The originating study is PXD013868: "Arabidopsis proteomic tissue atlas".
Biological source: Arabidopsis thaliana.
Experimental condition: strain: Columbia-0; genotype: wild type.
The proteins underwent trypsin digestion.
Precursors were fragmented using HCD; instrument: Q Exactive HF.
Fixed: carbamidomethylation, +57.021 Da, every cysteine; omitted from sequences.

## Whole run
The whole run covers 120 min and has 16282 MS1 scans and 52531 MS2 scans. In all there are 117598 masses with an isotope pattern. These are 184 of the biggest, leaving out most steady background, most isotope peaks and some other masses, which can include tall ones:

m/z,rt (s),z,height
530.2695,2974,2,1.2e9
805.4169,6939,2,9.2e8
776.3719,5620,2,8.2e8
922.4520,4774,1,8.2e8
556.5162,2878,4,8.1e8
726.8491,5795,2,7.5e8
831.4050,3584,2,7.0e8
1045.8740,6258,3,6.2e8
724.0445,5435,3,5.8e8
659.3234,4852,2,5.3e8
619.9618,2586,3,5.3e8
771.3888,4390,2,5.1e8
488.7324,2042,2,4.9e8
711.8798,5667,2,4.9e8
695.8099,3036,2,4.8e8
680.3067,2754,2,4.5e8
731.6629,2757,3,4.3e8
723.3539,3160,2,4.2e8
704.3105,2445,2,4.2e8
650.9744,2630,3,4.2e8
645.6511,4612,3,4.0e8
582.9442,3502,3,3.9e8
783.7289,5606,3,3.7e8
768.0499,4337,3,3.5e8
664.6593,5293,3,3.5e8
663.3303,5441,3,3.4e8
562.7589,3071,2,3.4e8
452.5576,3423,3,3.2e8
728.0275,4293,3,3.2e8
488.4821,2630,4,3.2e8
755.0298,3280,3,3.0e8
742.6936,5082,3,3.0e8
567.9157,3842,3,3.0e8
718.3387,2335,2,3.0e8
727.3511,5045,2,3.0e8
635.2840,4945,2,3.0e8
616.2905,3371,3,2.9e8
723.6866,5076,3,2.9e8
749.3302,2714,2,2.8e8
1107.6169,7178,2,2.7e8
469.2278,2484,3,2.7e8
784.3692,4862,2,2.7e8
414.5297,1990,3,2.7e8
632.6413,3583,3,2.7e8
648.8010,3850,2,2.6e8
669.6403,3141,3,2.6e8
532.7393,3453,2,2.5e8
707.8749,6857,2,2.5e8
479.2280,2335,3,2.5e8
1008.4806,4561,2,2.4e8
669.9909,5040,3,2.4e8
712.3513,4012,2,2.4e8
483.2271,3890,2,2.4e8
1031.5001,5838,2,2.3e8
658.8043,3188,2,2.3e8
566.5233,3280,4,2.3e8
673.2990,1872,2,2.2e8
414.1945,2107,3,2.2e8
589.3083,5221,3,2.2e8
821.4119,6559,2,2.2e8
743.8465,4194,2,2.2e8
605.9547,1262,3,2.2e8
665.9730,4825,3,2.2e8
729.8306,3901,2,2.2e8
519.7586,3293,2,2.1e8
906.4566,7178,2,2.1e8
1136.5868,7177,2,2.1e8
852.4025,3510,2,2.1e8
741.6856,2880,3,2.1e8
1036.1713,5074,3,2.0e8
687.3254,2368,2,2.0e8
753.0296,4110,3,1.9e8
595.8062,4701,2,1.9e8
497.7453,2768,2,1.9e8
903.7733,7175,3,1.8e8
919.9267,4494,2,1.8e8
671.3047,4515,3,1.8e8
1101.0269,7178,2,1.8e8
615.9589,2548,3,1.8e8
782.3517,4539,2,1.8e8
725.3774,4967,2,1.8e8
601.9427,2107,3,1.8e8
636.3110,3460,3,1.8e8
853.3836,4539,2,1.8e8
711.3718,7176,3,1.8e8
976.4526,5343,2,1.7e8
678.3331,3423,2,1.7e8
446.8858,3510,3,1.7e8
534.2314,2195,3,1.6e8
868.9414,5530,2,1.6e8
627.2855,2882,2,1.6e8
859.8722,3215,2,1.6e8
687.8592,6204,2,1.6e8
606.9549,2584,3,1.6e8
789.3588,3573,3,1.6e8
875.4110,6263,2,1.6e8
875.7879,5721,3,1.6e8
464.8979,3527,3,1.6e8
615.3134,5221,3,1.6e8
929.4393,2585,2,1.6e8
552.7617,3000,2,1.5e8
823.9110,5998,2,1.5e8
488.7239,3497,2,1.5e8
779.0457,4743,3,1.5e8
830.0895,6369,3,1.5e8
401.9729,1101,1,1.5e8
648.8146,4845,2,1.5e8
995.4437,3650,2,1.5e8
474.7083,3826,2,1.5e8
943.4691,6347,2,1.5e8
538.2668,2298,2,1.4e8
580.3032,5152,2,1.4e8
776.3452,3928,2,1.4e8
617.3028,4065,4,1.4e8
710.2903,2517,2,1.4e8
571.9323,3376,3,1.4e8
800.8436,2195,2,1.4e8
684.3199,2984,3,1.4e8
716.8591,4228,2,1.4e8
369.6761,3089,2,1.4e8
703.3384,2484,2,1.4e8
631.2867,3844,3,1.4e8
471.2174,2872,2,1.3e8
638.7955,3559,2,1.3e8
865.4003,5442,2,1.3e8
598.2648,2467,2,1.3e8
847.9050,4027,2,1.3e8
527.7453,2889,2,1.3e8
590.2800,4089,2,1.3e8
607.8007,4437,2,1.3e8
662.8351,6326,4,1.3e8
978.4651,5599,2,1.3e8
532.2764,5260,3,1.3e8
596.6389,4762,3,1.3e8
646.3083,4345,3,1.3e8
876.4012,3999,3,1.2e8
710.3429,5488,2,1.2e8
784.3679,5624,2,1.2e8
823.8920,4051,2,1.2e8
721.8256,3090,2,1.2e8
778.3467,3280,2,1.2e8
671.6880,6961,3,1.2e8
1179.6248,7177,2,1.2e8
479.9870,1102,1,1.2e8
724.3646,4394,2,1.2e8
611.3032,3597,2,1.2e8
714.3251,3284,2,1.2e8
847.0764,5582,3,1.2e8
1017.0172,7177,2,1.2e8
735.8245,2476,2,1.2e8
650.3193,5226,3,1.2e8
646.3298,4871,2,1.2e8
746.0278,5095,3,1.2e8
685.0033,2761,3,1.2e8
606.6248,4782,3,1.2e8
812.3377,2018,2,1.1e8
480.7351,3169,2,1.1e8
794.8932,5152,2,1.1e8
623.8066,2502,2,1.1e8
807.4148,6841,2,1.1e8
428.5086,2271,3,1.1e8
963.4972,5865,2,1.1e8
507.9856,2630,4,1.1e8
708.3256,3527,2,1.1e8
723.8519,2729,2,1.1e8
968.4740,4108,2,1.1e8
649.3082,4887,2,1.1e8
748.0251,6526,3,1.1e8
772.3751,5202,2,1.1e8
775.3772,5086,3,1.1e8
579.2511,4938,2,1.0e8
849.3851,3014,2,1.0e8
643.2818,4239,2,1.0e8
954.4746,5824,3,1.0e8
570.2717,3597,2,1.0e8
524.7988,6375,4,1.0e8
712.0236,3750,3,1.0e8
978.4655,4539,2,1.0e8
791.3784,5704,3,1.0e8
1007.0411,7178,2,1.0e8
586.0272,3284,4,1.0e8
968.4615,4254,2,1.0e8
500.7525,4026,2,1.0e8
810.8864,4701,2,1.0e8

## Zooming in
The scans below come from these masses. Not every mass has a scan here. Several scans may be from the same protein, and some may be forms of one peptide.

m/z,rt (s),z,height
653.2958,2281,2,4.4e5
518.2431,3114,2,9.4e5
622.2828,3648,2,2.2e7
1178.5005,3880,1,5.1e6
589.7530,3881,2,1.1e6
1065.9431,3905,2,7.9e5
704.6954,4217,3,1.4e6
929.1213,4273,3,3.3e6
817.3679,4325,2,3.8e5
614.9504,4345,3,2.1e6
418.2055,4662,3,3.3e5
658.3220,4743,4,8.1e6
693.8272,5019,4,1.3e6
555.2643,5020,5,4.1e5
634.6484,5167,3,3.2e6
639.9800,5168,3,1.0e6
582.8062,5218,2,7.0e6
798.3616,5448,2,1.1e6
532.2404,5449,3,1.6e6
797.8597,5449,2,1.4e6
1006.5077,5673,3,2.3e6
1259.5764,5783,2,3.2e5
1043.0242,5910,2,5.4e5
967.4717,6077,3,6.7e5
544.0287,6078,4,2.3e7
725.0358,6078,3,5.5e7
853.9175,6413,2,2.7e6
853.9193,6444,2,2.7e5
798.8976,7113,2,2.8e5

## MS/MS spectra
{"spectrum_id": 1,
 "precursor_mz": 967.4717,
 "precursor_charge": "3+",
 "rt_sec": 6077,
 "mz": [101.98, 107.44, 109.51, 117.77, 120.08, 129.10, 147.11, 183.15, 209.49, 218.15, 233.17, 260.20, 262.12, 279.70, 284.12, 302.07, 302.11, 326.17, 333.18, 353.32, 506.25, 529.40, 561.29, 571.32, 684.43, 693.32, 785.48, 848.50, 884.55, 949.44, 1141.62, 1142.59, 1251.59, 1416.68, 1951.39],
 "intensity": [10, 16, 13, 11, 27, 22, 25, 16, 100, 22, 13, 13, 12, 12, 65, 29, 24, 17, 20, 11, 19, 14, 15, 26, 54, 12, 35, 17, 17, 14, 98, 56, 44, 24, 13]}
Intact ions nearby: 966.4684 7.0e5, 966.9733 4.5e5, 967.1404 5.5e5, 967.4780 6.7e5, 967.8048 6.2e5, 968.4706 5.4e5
Candidate: QHFILEENMLEVDCPCVTPEVVLK at M+1
Estimated confidence: 80%
Could also be: QHFILEEN(+0.98)MLEVDCPCVTPEVVLK 10%
Source protein: Glycine--tRNA ligase, mitochondrial 1 (At1g29880, O23627)
Peak identities, taking the likeliest candidate:
m/z 120.08: Imm-F
m/z 129.10: y1-18
m/z 147.11: y1
m/z 260.20: y2
m/z 326.17: int(PEV)
m/z 506.25: b8^2
m/z 571.32: y10^2
m/z 684.43: y6
m/z 785.48: y7
m/z 884.55: y8
m/z 1141.62: y10
m/z 1416.68: y12

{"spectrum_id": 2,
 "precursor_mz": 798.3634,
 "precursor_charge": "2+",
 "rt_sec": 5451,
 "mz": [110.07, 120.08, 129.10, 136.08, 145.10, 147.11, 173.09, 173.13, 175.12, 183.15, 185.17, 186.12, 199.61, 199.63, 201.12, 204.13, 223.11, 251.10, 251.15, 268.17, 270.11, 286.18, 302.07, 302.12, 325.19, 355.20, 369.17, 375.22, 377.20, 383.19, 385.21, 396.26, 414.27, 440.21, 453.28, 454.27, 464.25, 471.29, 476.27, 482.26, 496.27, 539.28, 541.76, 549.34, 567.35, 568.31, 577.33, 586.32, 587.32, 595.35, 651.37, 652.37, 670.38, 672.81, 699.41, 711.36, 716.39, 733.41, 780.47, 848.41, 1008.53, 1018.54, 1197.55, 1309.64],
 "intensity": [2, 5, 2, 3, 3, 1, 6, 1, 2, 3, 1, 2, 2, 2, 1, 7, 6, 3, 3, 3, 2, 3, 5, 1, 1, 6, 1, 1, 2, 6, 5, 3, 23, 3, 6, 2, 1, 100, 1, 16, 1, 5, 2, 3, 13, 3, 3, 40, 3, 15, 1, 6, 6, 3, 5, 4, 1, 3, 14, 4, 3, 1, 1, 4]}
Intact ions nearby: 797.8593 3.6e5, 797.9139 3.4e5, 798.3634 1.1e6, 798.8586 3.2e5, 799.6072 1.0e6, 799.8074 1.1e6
Candidate: SYFDSFHFQFNR at M+1
Estimated confidence: 55%
Could also be: n/a
Source protein: hypothetical protein (AT9943_LOCUS10685, A0A7G2ENY5), if the peptide is right
Peak identities:
m/z 110.07: Imm-H
m/z 120.08: Imm-F
m/z 136.08: Imm-Y
m/z 175.12: y1
m/z 223.11: a2
m/z 251.10: b2
m/z 541.76: y8^2
m/z 672.81: y10^2
m/z 711.36: y5
m/z 848.41: y6
m/z 1197.55: y9

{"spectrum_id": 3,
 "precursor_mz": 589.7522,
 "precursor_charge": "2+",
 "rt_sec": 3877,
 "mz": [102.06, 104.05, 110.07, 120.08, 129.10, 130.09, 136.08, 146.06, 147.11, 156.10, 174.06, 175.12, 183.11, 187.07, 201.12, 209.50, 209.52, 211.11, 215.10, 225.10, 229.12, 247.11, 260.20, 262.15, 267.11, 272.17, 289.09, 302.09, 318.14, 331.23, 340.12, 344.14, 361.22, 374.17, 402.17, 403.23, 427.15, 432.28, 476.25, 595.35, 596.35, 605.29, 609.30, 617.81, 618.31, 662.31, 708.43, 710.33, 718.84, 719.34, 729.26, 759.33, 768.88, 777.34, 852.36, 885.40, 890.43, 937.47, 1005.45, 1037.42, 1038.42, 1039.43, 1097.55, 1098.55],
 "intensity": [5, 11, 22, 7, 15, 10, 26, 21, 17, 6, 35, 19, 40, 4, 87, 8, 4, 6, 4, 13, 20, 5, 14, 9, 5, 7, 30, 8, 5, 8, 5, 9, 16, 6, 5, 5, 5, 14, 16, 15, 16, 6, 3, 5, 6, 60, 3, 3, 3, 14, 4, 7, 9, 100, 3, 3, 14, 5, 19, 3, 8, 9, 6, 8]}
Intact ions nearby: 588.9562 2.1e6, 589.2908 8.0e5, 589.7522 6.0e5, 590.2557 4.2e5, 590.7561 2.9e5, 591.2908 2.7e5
Candidate: (+42.01)-MDIDGEDVSR
Estimated confidence: 99%
Could also be: n/a
Source protein: Ribosome biogenesis protein WDR12 homolog (WDR12, Q9LF27)
Peak identities:
m/z 102.06: Imm-E
m/z 104.05: Imm-M
m/z 146.06: a1
m/z 174.06: b1
m/z 175.12: y1
m/z 187.07: int(GE)
m/z 215.10: int(DV)
m/z 262.15: y2
m/z 289.09: b2
m/z 344.14: int(DID)
m/z 361.22: y3
m/z 374.17: a3
m/z 402.17: b3
m/z 476.25: y4
m/z 605.29: y5
m/z 662.31: y6
m/z 759.33: y7-18
m/z 777.34: y7
m/z 890.43: y8
m/z 1005.45: y9
Likely also present: EVVDSHSDADIYTALK (3+), giving y1 147.11, b2 229.12, y2 260.20, y3 331.23, y4 432.28, y5 595.35, y6 708.43

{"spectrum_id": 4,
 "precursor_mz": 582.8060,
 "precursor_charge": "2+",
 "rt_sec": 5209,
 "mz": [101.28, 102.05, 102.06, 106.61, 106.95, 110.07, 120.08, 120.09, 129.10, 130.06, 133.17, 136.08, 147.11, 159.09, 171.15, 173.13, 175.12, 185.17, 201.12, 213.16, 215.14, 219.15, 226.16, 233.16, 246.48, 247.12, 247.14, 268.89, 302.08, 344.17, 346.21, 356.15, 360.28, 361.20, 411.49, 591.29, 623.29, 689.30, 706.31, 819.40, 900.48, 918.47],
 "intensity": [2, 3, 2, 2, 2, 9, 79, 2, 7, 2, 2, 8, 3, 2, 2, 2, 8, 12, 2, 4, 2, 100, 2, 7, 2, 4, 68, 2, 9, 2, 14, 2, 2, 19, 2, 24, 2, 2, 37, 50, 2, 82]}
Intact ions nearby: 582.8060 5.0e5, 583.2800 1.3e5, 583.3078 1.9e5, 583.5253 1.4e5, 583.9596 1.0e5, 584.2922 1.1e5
Candidate: FVVLDTEWR
Estimated confidence: 99%
Could also be: n/a
Source protein: DNA-directed RNA polymerase IV subunit 7 (NRPD7, Q8LE42)
Peak identities:
m/z 102.06: Imm-E
m/z 120.08: Imm-F
m/z 159.09: Imm-W
m/z 175.12: y1
m/z 185.17: int(VL-28)
m/z 213.16: int(VL)
m/z 219.15: a2
m/z 247.14: b2
m/z 344.17: y2-17
m/z 346.21: b3
m/z 361.20: y2
m/z 591.29: y4
m/z 689.30: y5-17
m/z 706.31: y5
m/z 819.40: y6
m/z 918.47: y7

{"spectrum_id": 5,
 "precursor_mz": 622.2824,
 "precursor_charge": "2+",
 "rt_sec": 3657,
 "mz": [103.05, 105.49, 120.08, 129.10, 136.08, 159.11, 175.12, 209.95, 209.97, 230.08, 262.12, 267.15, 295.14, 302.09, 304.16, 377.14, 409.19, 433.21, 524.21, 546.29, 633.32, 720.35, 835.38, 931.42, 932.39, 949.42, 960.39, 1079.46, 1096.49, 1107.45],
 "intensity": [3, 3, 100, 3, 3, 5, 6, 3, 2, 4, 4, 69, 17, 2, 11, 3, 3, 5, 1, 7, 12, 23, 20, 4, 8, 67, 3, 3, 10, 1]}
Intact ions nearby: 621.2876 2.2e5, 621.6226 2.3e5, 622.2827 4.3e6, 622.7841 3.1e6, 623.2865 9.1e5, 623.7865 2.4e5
Candidate: FFNDSSLEER
Estimated confidence: 99%
Could also be: n/a
Source protein: hypothetical protein (AT9943_LOCUS10685, A0A7G2ENY5)
Peak identities:
m/z 120.08: Imm-F
m/z 175.12: y1
m/z 230.08: int(ND)
m/z 262.12: int(FN)
m/z 267.15: a2
m/z 295.14: b2
m/z 304.16: y2
m/z 377.14: int(FND)
m/z 409.19: b3
m/z 433.21: y3
m/z 524.21: b4
m/z 546.29: y4
m/z 633.32: y5
m/z 720.35: y6
m/z 835.38: y7
m/z 931.42: y8-18
m/z 932.39: y8-17
m/z 949.42: y8
m/z 1079.46: y9-17
m/z 1096.49: y9

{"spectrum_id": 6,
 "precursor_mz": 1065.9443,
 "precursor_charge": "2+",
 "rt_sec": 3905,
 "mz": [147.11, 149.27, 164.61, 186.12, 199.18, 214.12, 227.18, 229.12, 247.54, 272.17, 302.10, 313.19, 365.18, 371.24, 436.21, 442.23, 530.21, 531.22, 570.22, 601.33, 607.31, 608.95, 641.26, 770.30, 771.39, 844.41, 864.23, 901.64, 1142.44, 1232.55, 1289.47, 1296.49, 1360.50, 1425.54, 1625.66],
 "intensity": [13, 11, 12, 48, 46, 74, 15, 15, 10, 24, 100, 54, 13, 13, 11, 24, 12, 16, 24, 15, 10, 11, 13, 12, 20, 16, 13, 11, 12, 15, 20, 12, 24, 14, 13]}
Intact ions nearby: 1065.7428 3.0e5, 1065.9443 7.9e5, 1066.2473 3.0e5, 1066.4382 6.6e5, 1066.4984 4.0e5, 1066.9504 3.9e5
Candidate: NVVESLEAM(+15.99)NEEEAM(+31.99)EMK
Estimated confidence: 45%
Could also be: NVVESLEAM(+15.99)NEEEAMEM(+31.99)K 45%
Source protein: Glycine--tRNA ligase, mitochondrial 1 (At1g29880, O23627)
Peak identities, taking the likeliest candidate:
m/z 147.11: y1
m/z 186.12: a2
m/z 214.12: b2
m/z 229.12: int(VE)
m/z 313.19: b3
m/z 442.23: b4
m/z 570.22: y4
m/z 641.26: y5
m/z 770.30: y6
m/z 771.39: b7
m/z 1142.44: y9
m/z 1232.55: b11
m/z 1289.47: y10
m/z 1360.50: y11
m/z 1425.54: y12-64
m/z 1625.66: y14-64

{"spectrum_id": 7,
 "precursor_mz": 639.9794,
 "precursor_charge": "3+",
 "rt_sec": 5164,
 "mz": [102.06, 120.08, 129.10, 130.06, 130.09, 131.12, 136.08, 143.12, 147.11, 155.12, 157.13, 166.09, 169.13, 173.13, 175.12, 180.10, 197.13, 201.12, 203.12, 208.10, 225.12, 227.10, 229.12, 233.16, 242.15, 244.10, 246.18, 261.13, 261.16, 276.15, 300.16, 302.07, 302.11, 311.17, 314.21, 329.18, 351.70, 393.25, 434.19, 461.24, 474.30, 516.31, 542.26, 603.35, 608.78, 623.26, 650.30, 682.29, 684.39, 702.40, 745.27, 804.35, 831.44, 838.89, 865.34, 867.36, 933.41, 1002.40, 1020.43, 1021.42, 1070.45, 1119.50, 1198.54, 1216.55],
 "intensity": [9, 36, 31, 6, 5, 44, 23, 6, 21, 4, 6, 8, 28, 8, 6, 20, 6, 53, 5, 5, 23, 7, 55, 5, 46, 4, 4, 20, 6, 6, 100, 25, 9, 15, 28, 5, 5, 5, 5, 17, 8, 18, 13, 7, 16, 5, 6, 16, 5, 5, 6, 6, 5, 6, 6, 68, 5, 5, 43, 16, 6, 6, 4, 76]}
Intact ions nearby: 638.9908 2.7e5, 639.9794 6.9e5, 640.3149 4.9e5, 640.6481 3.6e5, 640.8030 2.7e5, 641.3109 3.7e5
Candidate: LQSILM(+15.99)PVSEFDHEEK
Estimated confidence: 99%
Could also be: n/a
Source protein: hypothetical protein (AT9943_LOCUS10685, A0A7G2ENY5)
Peak identities:
m/z 102.06: Imm-E
m/z 120.08: Imm-F
m/z 129.10: y1-18
m/z 130.09: y1-17
m/z 147.11: y1
m/z 225.12: b2-17
m/z 242.15: b2
m/z 276.15: y2
m/z 311.17: b3-18
m/z 314.21: int(SIL)
m/z 329.18: b3
m/z 461.24: int(SILM(+15.99))
m/z 542.26: y4
m/z 608.78: y10^2
m/z 682.29: y11^2
m/z 684.39: b6-18
m/z 702.40: b6
m/z 804.35: y6
m/z 838.89: y14^2
m/z 933.41: y7
m/z 1002.40: y8-18
m/z 1020.43: y8
m/z 1119.50: y9
m/z 1198.54: y10-18
m/z 1216.55: y10

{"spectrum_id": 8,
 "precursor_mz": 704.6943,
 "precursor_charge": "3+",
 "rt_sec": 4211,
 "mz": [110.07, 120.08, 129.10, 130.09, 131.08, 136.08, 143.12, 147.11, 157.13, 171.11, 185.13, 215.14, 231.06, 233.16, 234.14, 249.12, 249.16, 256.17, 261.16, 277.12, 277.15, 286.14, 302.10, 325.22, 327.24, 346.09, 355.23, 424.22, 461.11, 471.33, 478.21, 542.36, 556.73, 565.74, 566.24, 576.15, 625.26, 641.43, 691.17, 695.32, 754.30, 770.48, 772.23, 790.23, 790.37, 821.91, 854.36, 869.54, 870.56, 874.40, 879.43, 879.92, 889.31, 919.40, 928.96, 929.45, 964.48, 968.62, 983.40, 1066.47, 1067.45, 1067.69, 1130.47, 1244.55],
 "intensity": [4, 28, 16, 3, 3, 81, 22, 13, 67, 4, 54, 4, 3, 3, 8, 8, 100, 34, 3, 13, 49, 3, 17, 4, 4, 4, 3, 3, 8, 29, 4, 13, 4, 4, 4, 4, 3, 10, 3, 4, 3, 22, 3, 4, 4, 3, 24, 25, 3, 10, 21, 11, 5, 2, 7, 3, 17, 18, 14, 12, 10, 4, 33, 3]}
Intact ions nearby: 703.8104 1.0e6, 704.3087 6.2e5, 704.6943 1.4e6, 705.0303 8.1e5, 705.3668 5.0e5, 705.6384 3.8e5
Candidate: AIAVDDDDDDVVVEVAPVKK
Estimated confidence: 99%
Could also be: n/a
Source protein: DNA topoisomerase 2 (TOP2, P30182)
Peak identities:
m/z 129.10: y1-18
m/z 130.09: y1-17
m/z 147.11: y1
m/z 157.13: a2
m/z 185.13: b2
m/z 256.17: b3
m/z 286.14: int(AVD)
m/z 325.22: int(PVK)
m/z 327.24: a4
m/z 346.09: int(DDD)
m/z 355.23: b4
m/z 461.11: int(DDDD)
m/z 471.33: y4
m/z 542.36: y5
m/z 641.43: y6
m/z 770.48: y7
m/z 821.91: y15^2
m/z 869.54: y8
m/z 879.43: y16^2
m/z 928.96: y17^2
m/z 964.48: y18^2
m/z 968.62: y9
m/z 1067.69: y10
Likely also present: YLFETQM(+15.99)DESK (2+), giving y2 234.14, b2 277.15, b3 424.22, y4 478.21, y7 854.36, y8 983.40, y9 1130.47

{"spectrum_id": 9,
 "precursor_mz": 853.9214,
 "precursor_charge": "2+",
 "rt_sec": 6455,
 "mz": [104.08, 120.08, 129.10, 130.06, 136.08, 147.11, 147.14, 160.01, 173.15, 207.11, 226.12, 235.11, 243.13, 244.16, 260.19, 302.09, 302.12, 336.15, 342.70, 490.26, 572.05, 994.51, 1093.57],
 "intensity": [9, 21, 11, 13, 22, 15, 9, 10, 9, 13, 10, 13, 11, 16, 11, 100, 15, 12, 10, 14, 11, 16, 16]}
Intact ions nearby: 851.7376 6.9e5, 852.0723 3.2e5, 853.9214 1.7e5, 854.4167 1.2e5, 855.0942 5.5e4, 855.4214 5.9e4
Candidate: SFTDYVDLYLSAANK
Estimated confidence: 90%
Could also be: n/a
Source protein: DNA topoisomerase 2 (TOP2, P30182)
Peak identities:
m/z 120.08: Imm-F
m/z 129.10: y1-18
m/z 136.08: Imm-Y
m/z 147.11: y1
m/z 207.11: a2
m/z 235.11: b2
m/z 336.15: b3
m/z 490.26: y5
m/z 994.51: y9
m/z 1093.57: y10

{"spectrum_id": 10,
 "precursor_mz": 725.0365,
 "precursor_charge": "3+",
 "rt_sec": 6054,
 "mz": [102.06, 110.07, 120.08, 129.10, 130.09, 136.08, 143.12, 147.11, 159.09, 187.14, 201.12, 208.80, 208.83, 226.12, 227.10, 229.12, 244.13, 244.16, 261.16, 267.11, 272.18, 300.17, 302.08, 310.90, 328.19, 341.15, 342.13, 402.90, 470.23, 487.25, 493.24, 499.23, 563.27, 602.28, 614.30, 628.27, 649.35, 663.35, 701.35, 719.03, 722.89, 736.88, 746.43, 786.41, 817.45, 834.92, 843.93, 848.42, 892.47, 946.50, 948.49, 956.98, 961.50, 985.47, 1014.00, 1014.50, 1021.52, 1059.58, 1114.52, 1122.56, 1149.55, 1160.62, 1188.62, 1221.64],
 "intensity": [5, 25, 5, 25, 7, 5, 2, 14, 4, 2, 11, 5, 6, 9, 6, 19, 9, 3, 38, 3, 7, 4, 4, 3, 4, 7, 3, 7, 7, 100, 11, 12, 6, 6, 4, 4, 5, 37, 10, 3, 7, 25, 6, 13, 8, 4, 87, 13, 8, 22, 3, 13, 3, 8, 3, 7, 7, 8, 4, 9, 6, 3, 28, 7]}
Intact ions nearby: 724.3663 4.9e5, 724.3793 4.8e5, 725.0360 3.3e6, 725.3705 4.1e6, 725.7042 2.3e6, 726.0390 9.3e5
Candidate: VREFTLAEIEHFVDPENK
Estimated confidence: 99%
Could also be: n/a
Source protein: Glycine--tRNA ligase, mitochondrial 1 (At1g29880, O23627)
Peak identities:
m/z 102.06: Imm-E
m/z 110.07: Imm-H
m/z 120.08: b2-17^2
m/z 129.10: y1-18
m/z 130.09: y1-17
m/z 147.11: y1
m/z 227.10: int(PE)
m/z 244.13: y4^2
m/z 261.16: y2
m/z 267.11: int(EH)
m/z 341.15: int(PEN)
m/z 342.13: int(DPE)
m/z 470.23: y4-17
m/z 487.25: y4
m/z 493.24: y8^2
m/z 499.23: int(HFVD)
m/z 602.28: y5
m/z 614.30: y10^2
m/z 663.35: b11^2
m/z 701.35: y6
m/z 719.03: parent-18^3
m/z 736.88: b12^2
m/z 746.43: b6
m/z 786.41: b13^2
m/z 817.45: b7
m/z 834.92: b14-18^2
m/z 843.93: b14^2
m/z 848.42: y7
m/z 946.50: b8
m/z 956.98: b16^2
m/z 985.47: y8
m/z 1014.00: b17^2
m/z 1014.50: b17^2+i
m/z 1059.58: b9
m/z 1114.52: y9
m/z 1188.62: b10

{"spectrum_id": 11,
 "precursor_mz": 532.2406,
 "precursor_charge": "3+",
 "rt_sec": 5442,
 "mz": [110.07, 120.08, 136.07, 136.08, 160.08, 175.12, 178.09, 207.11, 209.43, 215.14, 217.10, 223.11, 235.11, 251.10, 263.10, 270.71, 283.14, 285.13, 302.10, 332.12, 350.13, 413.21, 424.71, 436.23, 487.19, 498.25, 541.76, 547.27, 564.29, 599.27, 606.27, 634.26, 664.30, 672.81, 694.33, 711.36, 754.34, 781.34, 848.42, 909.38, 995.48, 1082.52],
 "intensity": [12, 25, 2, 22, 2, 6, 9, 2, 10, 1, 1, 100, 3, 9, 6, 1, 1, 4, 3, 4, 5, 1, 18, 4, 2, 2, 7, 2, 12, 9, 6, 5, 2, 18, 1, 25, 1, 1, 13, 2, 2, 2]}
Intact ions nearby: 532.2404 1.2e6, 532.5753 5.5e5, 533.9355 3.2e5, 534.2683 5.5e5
Candidate: SYFDSFHFQFNR
Estimated confidence: 99%
Could also be: n/a
Source protein: hypothetical protein (AT9943_LOCUS10685, A0A7G2ENY5)
Peak identities:
m/z 110.07: Imm-H
m/z 120.08: Imm-F
m/z 136.08: Imm-Y
m/z 175.12: y1
m/z 207.11: int(SF-28)
m/z 217.10: int(SF-18)
m/z 223.11: a2
m/z 235.11: int(SF)
m/z 251.10: b2
m/z 263.10: int(FD)
m/z 285.13: int(FH)
m/z 332.12: int(FDS-18)
m/z 350.13: int(FDS)
m/z 424.71: y6^2
m/z 436.23: y3
m/z 487.19: int(DSFH)
m/z 498.25: y7^2
m/z 541.76: y8^2
m/z 547.27: y4-17
m/z 564.29: y4
m/z 599.27: y9^2
m/z 664.30: y10-17^2
m/z 672.81: y10^2
m/z 694.33: y5-17
m/z 711.36: y5
m/z 754.34: y11^2
m/z 848.42: y6
m/z 995.48: y7
m/z 1082.52: y8

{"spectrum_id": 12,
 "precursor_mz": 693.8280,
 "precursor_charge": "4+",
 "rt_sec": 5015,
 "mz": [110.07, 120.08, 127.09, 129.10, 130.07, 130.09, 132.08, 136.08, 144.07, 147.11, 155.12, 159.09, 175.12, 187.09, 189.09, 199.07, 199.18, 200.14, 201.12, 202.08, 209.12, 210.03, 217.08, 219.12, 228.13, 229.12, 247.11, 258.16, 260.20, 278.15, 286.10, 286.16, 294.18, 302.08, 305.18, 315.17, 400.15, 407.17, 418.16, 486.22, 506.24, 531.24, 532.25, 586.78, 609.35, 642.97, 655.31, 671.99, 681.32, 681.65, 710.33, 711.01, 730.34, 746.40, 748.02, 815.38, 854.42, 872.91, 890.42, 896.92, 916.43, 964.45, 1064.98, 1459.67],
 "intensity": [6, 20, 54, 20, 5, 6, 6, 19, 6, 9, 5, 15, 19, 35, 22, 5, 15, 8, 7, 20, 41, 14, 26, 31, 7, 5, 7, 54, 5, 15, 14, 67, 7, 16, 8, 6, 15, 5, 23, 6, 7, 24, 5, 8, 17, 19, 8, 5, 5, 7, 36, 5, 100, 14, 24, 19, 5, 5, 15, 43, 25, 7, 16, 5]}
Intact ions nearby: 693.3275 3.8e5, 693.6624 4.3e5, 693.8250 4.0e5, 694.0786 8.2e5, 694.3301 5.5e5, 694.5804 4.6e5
Candidate: DTSNILSDFGWNLHHSSDHPHSLR
Estimated confidence: 99%
Could also be: n/a
Source protein: Probable WRKY transcription factor 57 (WRKY57, Q9C983)
Peak identities:
m/z 110.07: Imm-H
m/z 120.08: Imm-F
m/z 159.09: Imm-W
m/z 175.12: y1
m/z 189.09: a2
m/z 199.07: b2-18
m/z 217.08: b2
m/z 286.10: b3-18
m/z 305.18: y5^2
m/z 315.17: int(SNI)
m/z 400.15: b4-18
m/z 418.16: b4
m/z 531.24: b5
m/z 586.78: y10^2
m/z 609.35: y5
m/z 642.97: y16^3
m/z 655.31: y11^2
m/z 681.32: y17^3
m/z 681.65: y17^3+i
m/z 710.33: y18^3
m/z 746.40: y6
m/z 748.02: y19^3
m/z 890.42: y15^2
m/z 1064.98: y18^2

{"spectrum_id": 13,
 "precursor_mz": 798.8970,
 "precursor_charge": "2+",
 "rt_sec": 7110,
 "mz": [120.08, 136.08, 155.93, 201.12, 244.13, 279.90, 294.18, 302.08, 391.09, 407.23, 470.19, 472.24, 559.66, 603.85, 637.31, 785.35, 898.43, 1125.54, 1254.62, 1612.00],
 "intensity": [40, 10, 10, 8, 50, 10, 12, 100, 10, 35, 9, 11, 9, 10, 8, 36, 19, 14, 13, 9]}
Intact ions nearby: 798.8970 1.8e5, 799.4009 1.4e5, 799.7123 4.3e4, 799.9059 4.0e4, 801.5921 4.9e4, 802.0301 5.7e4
Candidate: SGVVENLLSW(+31.99)ADFK
Estimated confidence: 35%
Could also be: n/a
Source protein: DNA topoisomerase 2 (TOP2, P30182), if the peptide is right
Peak identities:
m/z 120.08: Imm-F
m/z 201.12: int(LS)
m/z 244.13: b3
m/z 294.18: y2
m/z 472.24: b5
m/z 785.35: y6
m/z 898.43: y7
m/z 1254.62: y10

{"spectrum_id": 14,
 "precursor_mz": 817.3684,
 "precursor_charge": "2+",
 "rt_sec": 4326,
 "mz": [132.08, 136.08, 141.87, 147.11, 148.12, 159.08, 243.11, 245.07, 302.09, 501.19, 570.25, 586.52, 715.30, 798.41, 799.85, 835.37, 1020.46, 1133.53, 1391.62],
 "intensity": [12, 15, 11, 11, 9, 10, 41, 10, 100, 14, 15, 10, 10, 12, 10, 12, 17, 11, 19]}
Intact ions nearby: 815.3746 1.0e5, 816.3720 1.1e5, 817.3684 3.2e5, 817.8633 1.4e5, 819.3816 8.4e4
Candidate: NQEELNACLNDWK
Estimated confidence: 90%
Could also be: n/a
Source protein: Tropinone reductase homolog At5g06060 (At5g06060, Q9LHT0)
Peak identities:
m/z 147.11: y1
m/z 243.11: b2
m/z 501.19: b4
m/z 835.37: y6
m/z 1020.46: y8
m/z 1133.53: y9
m/z 1391.62: y11

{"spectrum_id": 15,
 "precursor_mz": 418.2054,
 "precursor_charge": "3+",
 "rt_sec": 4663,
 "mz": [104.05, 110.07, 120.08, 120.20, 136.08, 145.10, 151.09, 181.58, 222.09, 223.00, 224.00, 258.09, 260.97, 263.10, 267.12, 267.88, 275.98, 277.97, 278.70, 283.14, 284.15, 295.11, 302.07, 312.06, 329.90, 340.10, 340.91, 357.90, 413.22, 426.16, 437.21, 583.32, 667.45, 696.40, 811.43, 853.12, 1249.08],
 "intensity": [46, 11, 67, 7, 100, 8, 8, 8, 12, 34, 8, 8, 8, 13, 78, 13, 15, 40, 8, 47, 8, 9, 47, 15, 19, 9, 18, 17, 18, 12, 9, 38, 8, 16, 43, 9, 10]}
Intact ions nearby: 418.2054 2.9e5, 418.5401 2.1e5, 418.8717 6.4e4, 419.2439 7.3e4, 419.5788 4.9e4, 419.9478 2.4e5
Candidate: MYFDLGLHEK
Estimated confidence: 99%
Could also be: n/a
Source protein: Pentatricopeptide repeat-containing protein At2g15820, chloroplastic (OTP51, Q9XIL5)
Peak identities:
m/z 104.05: Imm-M
m/z 110.07: Imm-H
m/z 120.08: Imm-F
m/z 136.08: Imm-Y
m/z 263.10: int(FD)
m/z 267.12: a2
m/z 295.11: b2
m/z 413.22: y3
m/z 426.16: int(YFD)
m/z 437.21: int(GLHE)
m/z 583.32: y5
m/z 696.40: y6
m/z 811.43: y7

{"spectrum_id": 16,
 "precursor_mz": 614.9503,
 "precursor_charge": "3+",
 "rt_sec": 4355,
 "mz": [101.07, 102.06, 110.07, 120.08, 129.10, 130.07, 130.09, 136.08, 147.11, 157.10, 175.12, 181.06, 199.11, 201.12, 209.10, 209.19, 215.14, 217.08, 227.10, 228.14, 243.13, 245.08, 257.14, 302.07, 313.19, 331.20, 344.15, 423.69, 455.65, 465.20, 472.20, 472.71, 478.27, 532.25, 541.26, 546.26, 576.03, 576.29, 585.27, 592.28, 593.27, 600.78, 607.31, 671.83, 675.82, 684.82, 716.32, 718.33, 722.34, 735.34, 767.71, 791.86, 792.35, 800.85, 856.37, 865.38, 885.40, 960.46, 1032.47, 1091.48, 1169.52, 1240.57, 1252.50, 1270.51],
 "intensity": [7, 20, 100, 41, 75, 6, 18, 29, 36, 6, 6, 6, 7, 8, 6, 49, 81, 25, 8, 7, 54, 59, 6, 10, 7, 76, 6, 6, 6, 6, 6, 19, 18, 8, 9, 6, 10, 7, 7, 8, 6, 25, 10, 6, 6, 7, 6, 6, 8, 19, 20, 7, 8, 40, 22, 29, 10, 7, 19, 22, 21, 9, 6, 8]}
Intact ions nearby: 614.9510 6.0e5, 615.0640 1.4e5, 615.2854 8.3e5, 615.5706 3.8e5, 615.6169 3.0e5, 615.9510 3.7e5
Candidate: IEMTQAHFYDEFPSK
Estimated confidence: 99%
Could also be: n/a
Source protein: General transcription and DNA repair factor IIH subunit TFB2 (TFB2, Q680U9)
Peak identities:
m/z 101.07: Imm-Q
m/z 102.06: Imm-E
m/z 110.07: Imm-H
m/z 120.08: Imm-F
m/z 129.10: y1-18
m/z 130.09: y1-17
m/z 136.08: Imm-Y
m/z 147.11: y1
m/z 157.10: y3-18^2
m/z 209.10: int(AH)
m/z 215.14: a2
m/z 217.08: int(DE-28)
m/z 243.13: b2
m/z 245.08: int(DE)
m/z 313.19: y3-18
m/z 331.20: y3
m/z 478.27: y4
m/z 585.27: y9^2
m/z 607.31: y5
m/z 684.82: y11^2
m/z 722.34: y6
m/z 735.34: y12^2
m/z 791.86: y13-18^2
m/z 792.35: y13-17^2
m/z 800.85: y13^2
m/z 856.37: y14-18^2
m/z 865.38: y14^2
m/z 885.40: y7
m/z 1032.47: y8
m/z 1169.52: y9
m/z 1240.57: y10

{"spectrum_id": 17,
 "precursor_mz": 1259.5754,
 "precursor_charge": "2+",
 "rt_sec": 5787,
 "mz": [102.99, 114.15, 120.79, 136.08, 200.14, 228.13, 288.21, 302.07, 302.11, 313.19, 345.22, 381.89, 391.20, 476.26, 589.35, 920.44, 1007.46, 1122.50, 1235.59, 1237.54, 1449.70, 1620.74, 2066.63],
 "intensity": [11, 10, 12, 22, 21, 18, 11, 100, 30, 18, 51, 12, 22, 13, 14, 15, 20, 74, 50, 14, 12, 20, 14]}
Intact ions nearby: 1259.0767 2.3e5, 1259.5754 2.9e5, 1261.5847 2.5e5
Candidate: NLYGSSTSSGNDVIDSSEDLMGLR at M+1
Estimated confidence: 90%
Could also be: n/a
Source protein: SUPPRESSOR OF ABI3-5 (SUA, F4JCU0)
Peak identities:
m/z 136.08: Imm-Y
m/z 200.14: a2
m/z 228.13: b2
m/z 288.21: y2
m/z 345.22: y3
m/z 391.20: b3
m/z 589.35: y5
m/z 920.44: y8
m/z 1007.46: y9
m/z 1122.50: y10
m/z 1235.59: y11
m/z 1449.70: y13
m/z 1620.74: y15

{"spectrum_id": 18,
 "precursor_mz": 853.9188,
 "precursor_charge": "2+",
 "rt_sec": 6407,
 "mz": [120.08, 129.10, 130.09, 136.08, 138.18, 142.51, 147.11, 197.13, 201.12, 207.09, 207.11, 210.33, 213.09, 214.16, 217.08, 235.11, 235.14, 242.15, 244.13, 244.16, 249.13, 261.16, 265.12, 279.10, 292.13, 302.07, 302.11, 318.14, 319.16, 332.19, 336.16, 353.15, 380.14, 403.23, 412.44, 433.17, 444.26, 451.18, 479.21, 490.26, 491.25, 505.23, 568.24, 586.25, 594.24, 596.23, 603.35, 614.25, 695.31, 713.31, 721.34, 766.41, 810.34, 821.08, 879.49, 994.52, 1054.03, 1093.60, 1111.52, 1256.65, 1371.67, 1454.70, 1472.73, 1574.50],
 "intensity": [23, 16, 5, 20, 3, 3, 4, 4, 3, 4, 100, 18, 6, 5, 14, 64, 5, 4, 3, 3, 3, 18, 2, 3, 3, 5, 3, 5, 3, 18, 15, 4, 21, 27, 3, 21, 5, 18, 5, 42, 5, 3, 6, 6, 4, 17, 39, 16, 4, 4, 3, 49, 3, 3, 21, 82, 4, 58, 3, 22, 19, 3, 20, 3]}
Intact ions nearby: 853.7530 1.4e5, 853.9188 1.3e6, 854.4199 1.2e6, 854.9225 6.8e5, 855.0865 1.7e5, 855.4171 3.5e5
Same precursor as scan 9. Shared peaks include scan 9's b2, b3, y1, y5 and y9.
Candidate: SFTDYVDLYLSAANK
Estimated confidence: 99%
Could also be: n/a
Source protein: DNA topoisomerase 2 (TOP2, P30182)
Peak identities:
m/z 120.08: Imm-F
m/z 129.10: y1-18
m/z 130.09: y1-17
m/z 136.08: Imm-Y
m/z 147.11: y1
m/z 201.12: int(LS)
m/z 207.11: a2
m/z 217.08: int(TD)
m/z 235.11: b2
m/z 244.13: y2-17
m/z 249.13: int(FT)
m/z 261.16: y2
m/z 279.10: int(DY)
m/z 318.14: b3-18
m/z 332.19: y3
m/z 336.16: b3
m/z 380.14: int(TDY)
m/z 403.23: y4
m/z 433.17: b4-18
m/z 451.18: b4
m/z 479.21: int(TDYV)
m/z 490.26: y5
m/z 491.25: int(YVDL)
m/z 586.25: a5
m/z 596.23: b5-18
m/z 603.35: y6
m/z 614.25: b5
m/z 695.31: b6-18
m/z 713.31: b6
m/z 766.41: y7
m/z 810.34: b7-18
m/z 879.49: y8
m/z 994.52: y9
m/z 1093.60: y10
m/z 1256.65: y11
m/z 1472.73: y13

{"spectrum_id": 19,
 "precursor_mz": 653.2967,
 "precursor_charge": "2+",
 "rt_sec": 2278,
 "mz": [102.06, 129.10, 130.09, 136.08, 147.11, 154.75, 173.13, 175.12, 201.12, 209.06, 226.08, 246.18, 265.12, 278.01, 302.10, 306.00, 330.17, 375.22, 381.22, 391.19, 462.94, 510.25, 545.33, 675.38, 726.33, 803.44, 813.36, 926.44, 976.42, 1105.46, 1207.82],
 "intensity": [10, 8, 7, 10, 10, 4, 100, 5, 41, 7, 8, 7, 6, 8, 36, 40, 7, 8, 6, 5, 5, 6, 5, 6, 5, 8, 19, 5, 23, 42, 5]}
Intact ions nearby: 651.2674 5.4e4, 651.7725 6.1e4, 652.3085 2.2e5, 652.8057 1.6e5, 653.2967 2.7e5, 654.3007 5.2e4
Candidate: TVEYSSEEYAK
Estimated confidence: 99%
Could also be: n/a
Source protein: Tropinone reductase homolog At5g06060 (At5g06060, Q9LHT0)
Peak identities:
m/z 102.06: Imm-E
m/z 129.10: y1-18
m/z 130.09: y1-17
m/z 136.08: Imm-Y
m/z 147.11: y1
m/z 173.13: a2
m/z 201.12: b2
m/z 330.17: b3
m/z 381.22: y3
m/z 510.25: y4
m/z 726.33: y6
m/z 813.36: y7
m/z 976.42: y8
m/z 1105.46: y9

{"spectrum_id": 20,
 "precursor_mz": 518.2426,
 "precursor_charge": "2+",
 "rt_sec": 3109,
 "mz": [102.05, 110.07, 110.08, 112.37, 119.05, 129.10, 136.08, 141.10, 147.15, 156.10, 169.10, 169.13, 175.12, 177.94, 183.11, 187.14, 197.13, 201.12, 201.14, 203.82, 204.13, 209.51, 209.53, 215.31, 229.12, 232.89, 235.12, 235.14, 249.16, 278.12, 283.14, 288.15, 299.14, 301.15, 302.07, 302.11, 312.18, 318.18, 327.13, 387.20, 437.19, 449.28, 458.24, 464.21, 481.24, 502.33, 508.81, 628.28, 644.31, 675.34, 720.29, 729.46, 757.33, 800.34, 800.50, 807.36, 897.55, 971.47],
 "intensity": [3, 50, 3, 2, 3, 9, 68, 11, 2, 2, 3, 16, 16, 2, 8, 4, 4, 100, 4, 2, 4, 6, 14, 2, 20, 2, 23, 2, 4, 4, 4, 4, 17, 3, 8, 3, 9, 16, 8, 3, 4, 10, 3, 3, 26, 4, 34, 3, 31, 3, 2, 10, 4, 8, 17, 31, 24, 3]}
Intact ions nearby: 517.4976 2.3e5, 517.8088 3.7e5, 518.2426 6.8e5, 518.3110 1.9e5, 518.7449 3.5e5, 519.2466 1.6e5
Candidate: DLYYYNGK
Estimated confidence: 99%
Could also be: n/a
Source protein: Glycine--tRNA ligase, mitochondrial 1 (At1g29880, O23627)
Peak identities:
m/z 129.10: y1-18
m/z 136.08: Imm-Y
m/z 201.12: a2
m/z 204.13: y2
m/z 229.12: b2
m/z 299.14: int(YY-28)
m/z 301.15: y3-17
m/z 318.18: y3
m/z 327.13: int(YY)
m/z 464.21: y4-17
m/z 481.24: y4
m/z 644.31: y5
m/z 807.36: y6

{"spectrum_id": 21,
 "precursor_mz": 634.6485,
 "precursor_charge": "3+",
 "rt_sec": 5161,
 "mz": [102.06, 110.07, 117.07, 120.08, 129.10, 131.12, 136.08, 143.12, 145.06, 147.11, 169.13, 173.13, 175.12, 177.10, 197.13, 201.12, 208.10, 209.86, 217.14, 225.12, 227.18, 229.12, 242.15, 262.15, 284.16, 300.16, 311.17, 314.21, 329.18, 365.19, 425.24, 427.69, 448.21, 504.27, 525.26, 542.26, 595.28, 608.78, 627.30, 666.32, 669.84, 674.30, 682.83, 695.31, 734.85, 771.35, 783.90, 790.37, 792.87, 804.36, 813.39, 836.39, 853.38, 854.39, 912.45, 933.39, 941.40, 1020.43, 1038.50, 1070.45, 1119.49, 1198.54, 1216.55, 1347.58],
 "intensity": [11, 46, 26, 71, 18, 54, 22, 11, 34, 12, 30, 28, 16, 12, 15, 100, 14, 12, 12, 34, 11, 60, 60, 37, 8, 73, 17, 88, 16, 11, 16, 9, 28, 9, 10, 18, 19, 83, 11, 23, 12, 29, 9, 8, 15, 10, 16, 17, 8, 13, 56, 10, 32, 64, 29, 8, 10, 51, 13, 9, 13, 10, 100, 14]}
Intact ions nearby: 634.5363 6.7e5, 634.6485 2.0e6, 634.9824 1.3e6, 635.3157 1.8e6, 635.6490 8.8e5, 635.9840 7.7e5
Compared with scan 7, the neutral mass is about 15.99 Da lighter. The peaks in common include scan 7's y1, y4, y6, y7, y8, y9, y10 and y10^2. Moved by the same mass, divided by the ion's charge: scan 7's y11^2 to 674.30.
Candidate: LQSILMPVSEFDHEEK
Estimated confidence: 99%
Could also be: n/a
Source protein: hypothetical protein (AT9943_LOCUS10685, A0A7G2ENY5)
Peak identities:
m/z 102.06: Imm-E
m/z 110.07: Imm-H
m/z 120.08: Imm-F
m/z 129.10: y1-18
m/z 147.11: y1
m/z 225.12: b2-17
m/z 242.15: b2
m/z 284.16: int(PVS)
m/z 311.17: b3-18
m/z 314.21: int(SIL)
m/z 329.18: b3
m/z 425.24: b4-17
m/z 525.26: y13^3
m/z 542.26: y4
m/z 608.78: y10^2
m/z 674.30: y11^2
m/z 804.36: y6
m/z 933.39: y7
m/z 1020.43: y8
m/z 1119.49: y9
m/z 1198.54: y10-18
m/z 1216.55: y10
m/z 1347.58: y11

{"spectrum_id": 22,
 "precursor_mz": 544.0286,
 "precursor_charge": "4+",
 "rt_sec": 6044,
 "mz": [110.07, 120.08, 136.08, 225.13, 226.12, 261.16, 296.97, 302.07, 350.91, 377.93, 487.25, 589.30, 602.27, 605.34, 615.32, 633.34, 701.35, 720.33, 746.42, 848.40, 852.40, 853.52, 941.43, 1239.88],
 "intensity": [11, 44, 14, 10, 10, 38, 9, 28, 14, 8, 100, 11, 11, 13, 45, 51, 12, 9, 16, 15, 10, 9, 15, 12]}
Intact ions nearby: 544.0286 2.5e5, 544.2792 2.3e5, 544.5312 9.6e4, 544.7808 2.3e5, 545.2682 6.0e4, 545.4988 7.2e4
The same neutral mass as scan 10, at another charge and at about the same time. Recurring here: that scan's b6, y2, y4, y5, y6 and y7.
Candidate: VREFTLAEIEHFVDPENK
Estimated confidence: 90%
Could also be: n/a
Source protein: Glycine--tRNA ligase, mitochondrial 1 (At1g29880, O23627)
Peak identities:
m/z 110.07: Imm-H
m/z 120.08: Imm-F
m/z 261.16: y2
m/z 487.25: y4
m/z 602.27: y5
m/z 605.34: a5
m/z 615.32: b5-18
m/z 633.34: b5
m/z 701.35: y6
m/z 746.42: b6
m/z 848.40: y7

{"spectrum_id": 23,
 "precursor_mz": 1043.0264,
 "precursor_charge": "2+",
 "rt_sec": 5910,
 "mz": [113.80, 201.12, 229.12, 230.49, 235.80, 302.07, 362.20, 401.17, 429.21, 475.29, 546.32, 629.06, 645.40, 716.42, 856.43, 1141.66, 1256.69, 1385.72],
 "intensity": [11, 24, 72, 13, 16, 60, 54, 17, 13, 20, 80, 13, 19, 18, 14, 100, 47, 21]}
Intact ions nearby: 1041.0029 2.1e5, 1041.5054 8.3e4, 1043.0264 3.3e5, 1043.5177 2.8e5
Candidate: DLLGDDAEDPSQLAVALSQK
Estimated confidence: 90%
Could also be: n/a
Source protein: RGG repeats nuclear RNA binding protein C (RGGC, Q9LVT8)
Peak identities:
m/z 201.12: a2
m/z 229.12: b2
m/z 362.20: y3
m/z 401.17: int(LGDD)
m/z 475.29: y4
m/z 546.32: y5
m/z 645.40: y6
m/z 716.42: y7
m/z 1141.66: y11
m/z 1256.69: y12
m/z 1385.72: y13

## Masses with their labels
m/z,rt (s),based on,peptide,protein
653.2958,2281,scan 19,TVEYSSEEYAK,At5g06060
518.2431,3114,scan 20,DLYYYNGK,At1g29880
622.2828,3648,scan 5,FFNDSSLEER,hypothetical protein (A0A7G2ENY5)
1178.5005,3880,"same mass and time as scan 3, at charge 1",(+42.01)-MDIDGEDVSR,WDR12
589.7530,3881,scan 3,(+42.01)-MDIDGEDVSR,WDR12
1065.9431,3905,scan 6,NVVESLEAM(+15.99)NEEEAM(+31.99)EMK (site uncertain),At1g29880
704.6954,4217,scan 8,AIAVDDDDDDVVVEVAPVKK,TOP2
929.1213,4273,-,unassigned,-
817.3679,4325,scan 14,NQEELNACLNDWK,At5g06060
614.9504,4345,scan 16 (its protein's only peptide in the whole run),IEMTQAHFYDEFPSK,TFB2 (rests on one peptide)
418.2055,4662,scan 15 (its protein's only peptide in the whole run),MYFDLGLHEK,OTP51 (rests on one peptide)
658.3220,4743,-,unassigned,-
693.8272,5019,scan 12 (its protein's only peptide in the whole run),DTSNILSDFGWNLHHSSDHPHSLR,WRKY57 (rests on one peptide)
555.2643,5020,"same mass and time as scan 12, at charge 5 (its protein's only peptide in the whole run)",DTSNILSDFGWNLHHSSDHPHSLR,WRKY57 (rests on one peptide)
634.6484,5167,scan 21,LQSILMPVSEFDHEEK,hypothetical protein (A0A7G2ENY5)
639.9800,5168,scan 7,LQSILM(+15.99)PVSEFDHEEK,hypothetical protein (A0A7G2ENY5)
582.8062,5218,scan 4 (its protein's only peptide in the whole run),FVVLDTEWR,NRPD7 (rests on one peptide)
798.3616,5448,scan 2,SYFDSFHFQFNR at M+1 (uncertain),"hypothetical protein (A0A7G2ENY5), if the peptide is right"
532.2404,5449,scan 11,SYFDSFHFQFNR,hypothetical protein (A0A7G2ENY5)
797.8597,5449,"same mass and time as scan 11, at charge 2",SYFDSFHFQFNR,hypothetical protein (A0A7G2ENY5)
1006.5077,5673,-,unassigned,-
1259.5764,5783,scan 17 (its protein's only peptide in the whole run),NLYGSSTSSGNDVIDSSEDLMGLR at M+1,SUA (rests on one peptide)
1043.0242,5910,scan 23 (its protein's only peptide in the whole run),DLLGDDAEDPSQLAVALSQK,RGGC (rests on one peptide)
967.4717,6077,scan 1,QHFILEENMLEVDCPCVTPEVVLK at M+1 (uncertain),At1g29880
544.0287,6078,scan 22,VREFTLAEIEHFVDPENK,At1g29880
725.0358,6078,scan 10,VREFTLAEIEHFVDPENK,At1g29880
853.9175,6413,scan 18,SFTDYVDLYLSAANK,TOP2
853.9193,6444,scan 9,SFTDYVDLYLSAANK,TOP2
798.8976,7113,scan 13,SGVVENLLSW(+31.99)ADFK (only a guess),"TOP2, if the peptide is right"

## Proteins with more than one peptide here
- Scans 1, 6, 10, 20 and 22: 4 peptides of Glycine--tRNA ligase, mitochondrial 1 (At1g29880, O23627). These scans cover residues 163-186, 307-314, 340-357 and 511-528 of its 729 residues.
- Scans 5, 7, 11 and 21: 3 peptides of hypothetical protein (AT9943_LOCUS10685, A0A7G2ENY5). These scans cover residues 41-52, 815-824 and 843-858 of its 1058 residues. Scan 2 may belong here too.
- Scans 8, 9 and 18: 2 peptides of DNA topoisomerase 2 (TOP2, P30182). These scans cover residues 268-282 and 1328-1347 of its 1473 residues. Scan 13 may belong here too.
- Scans 14 and 19: 2 peptides of Tropinone reductase homolog At5g06060 (At5g06060, Q9LHT0). These scans cover residues 44-56 and 105-115 of its 264 residues.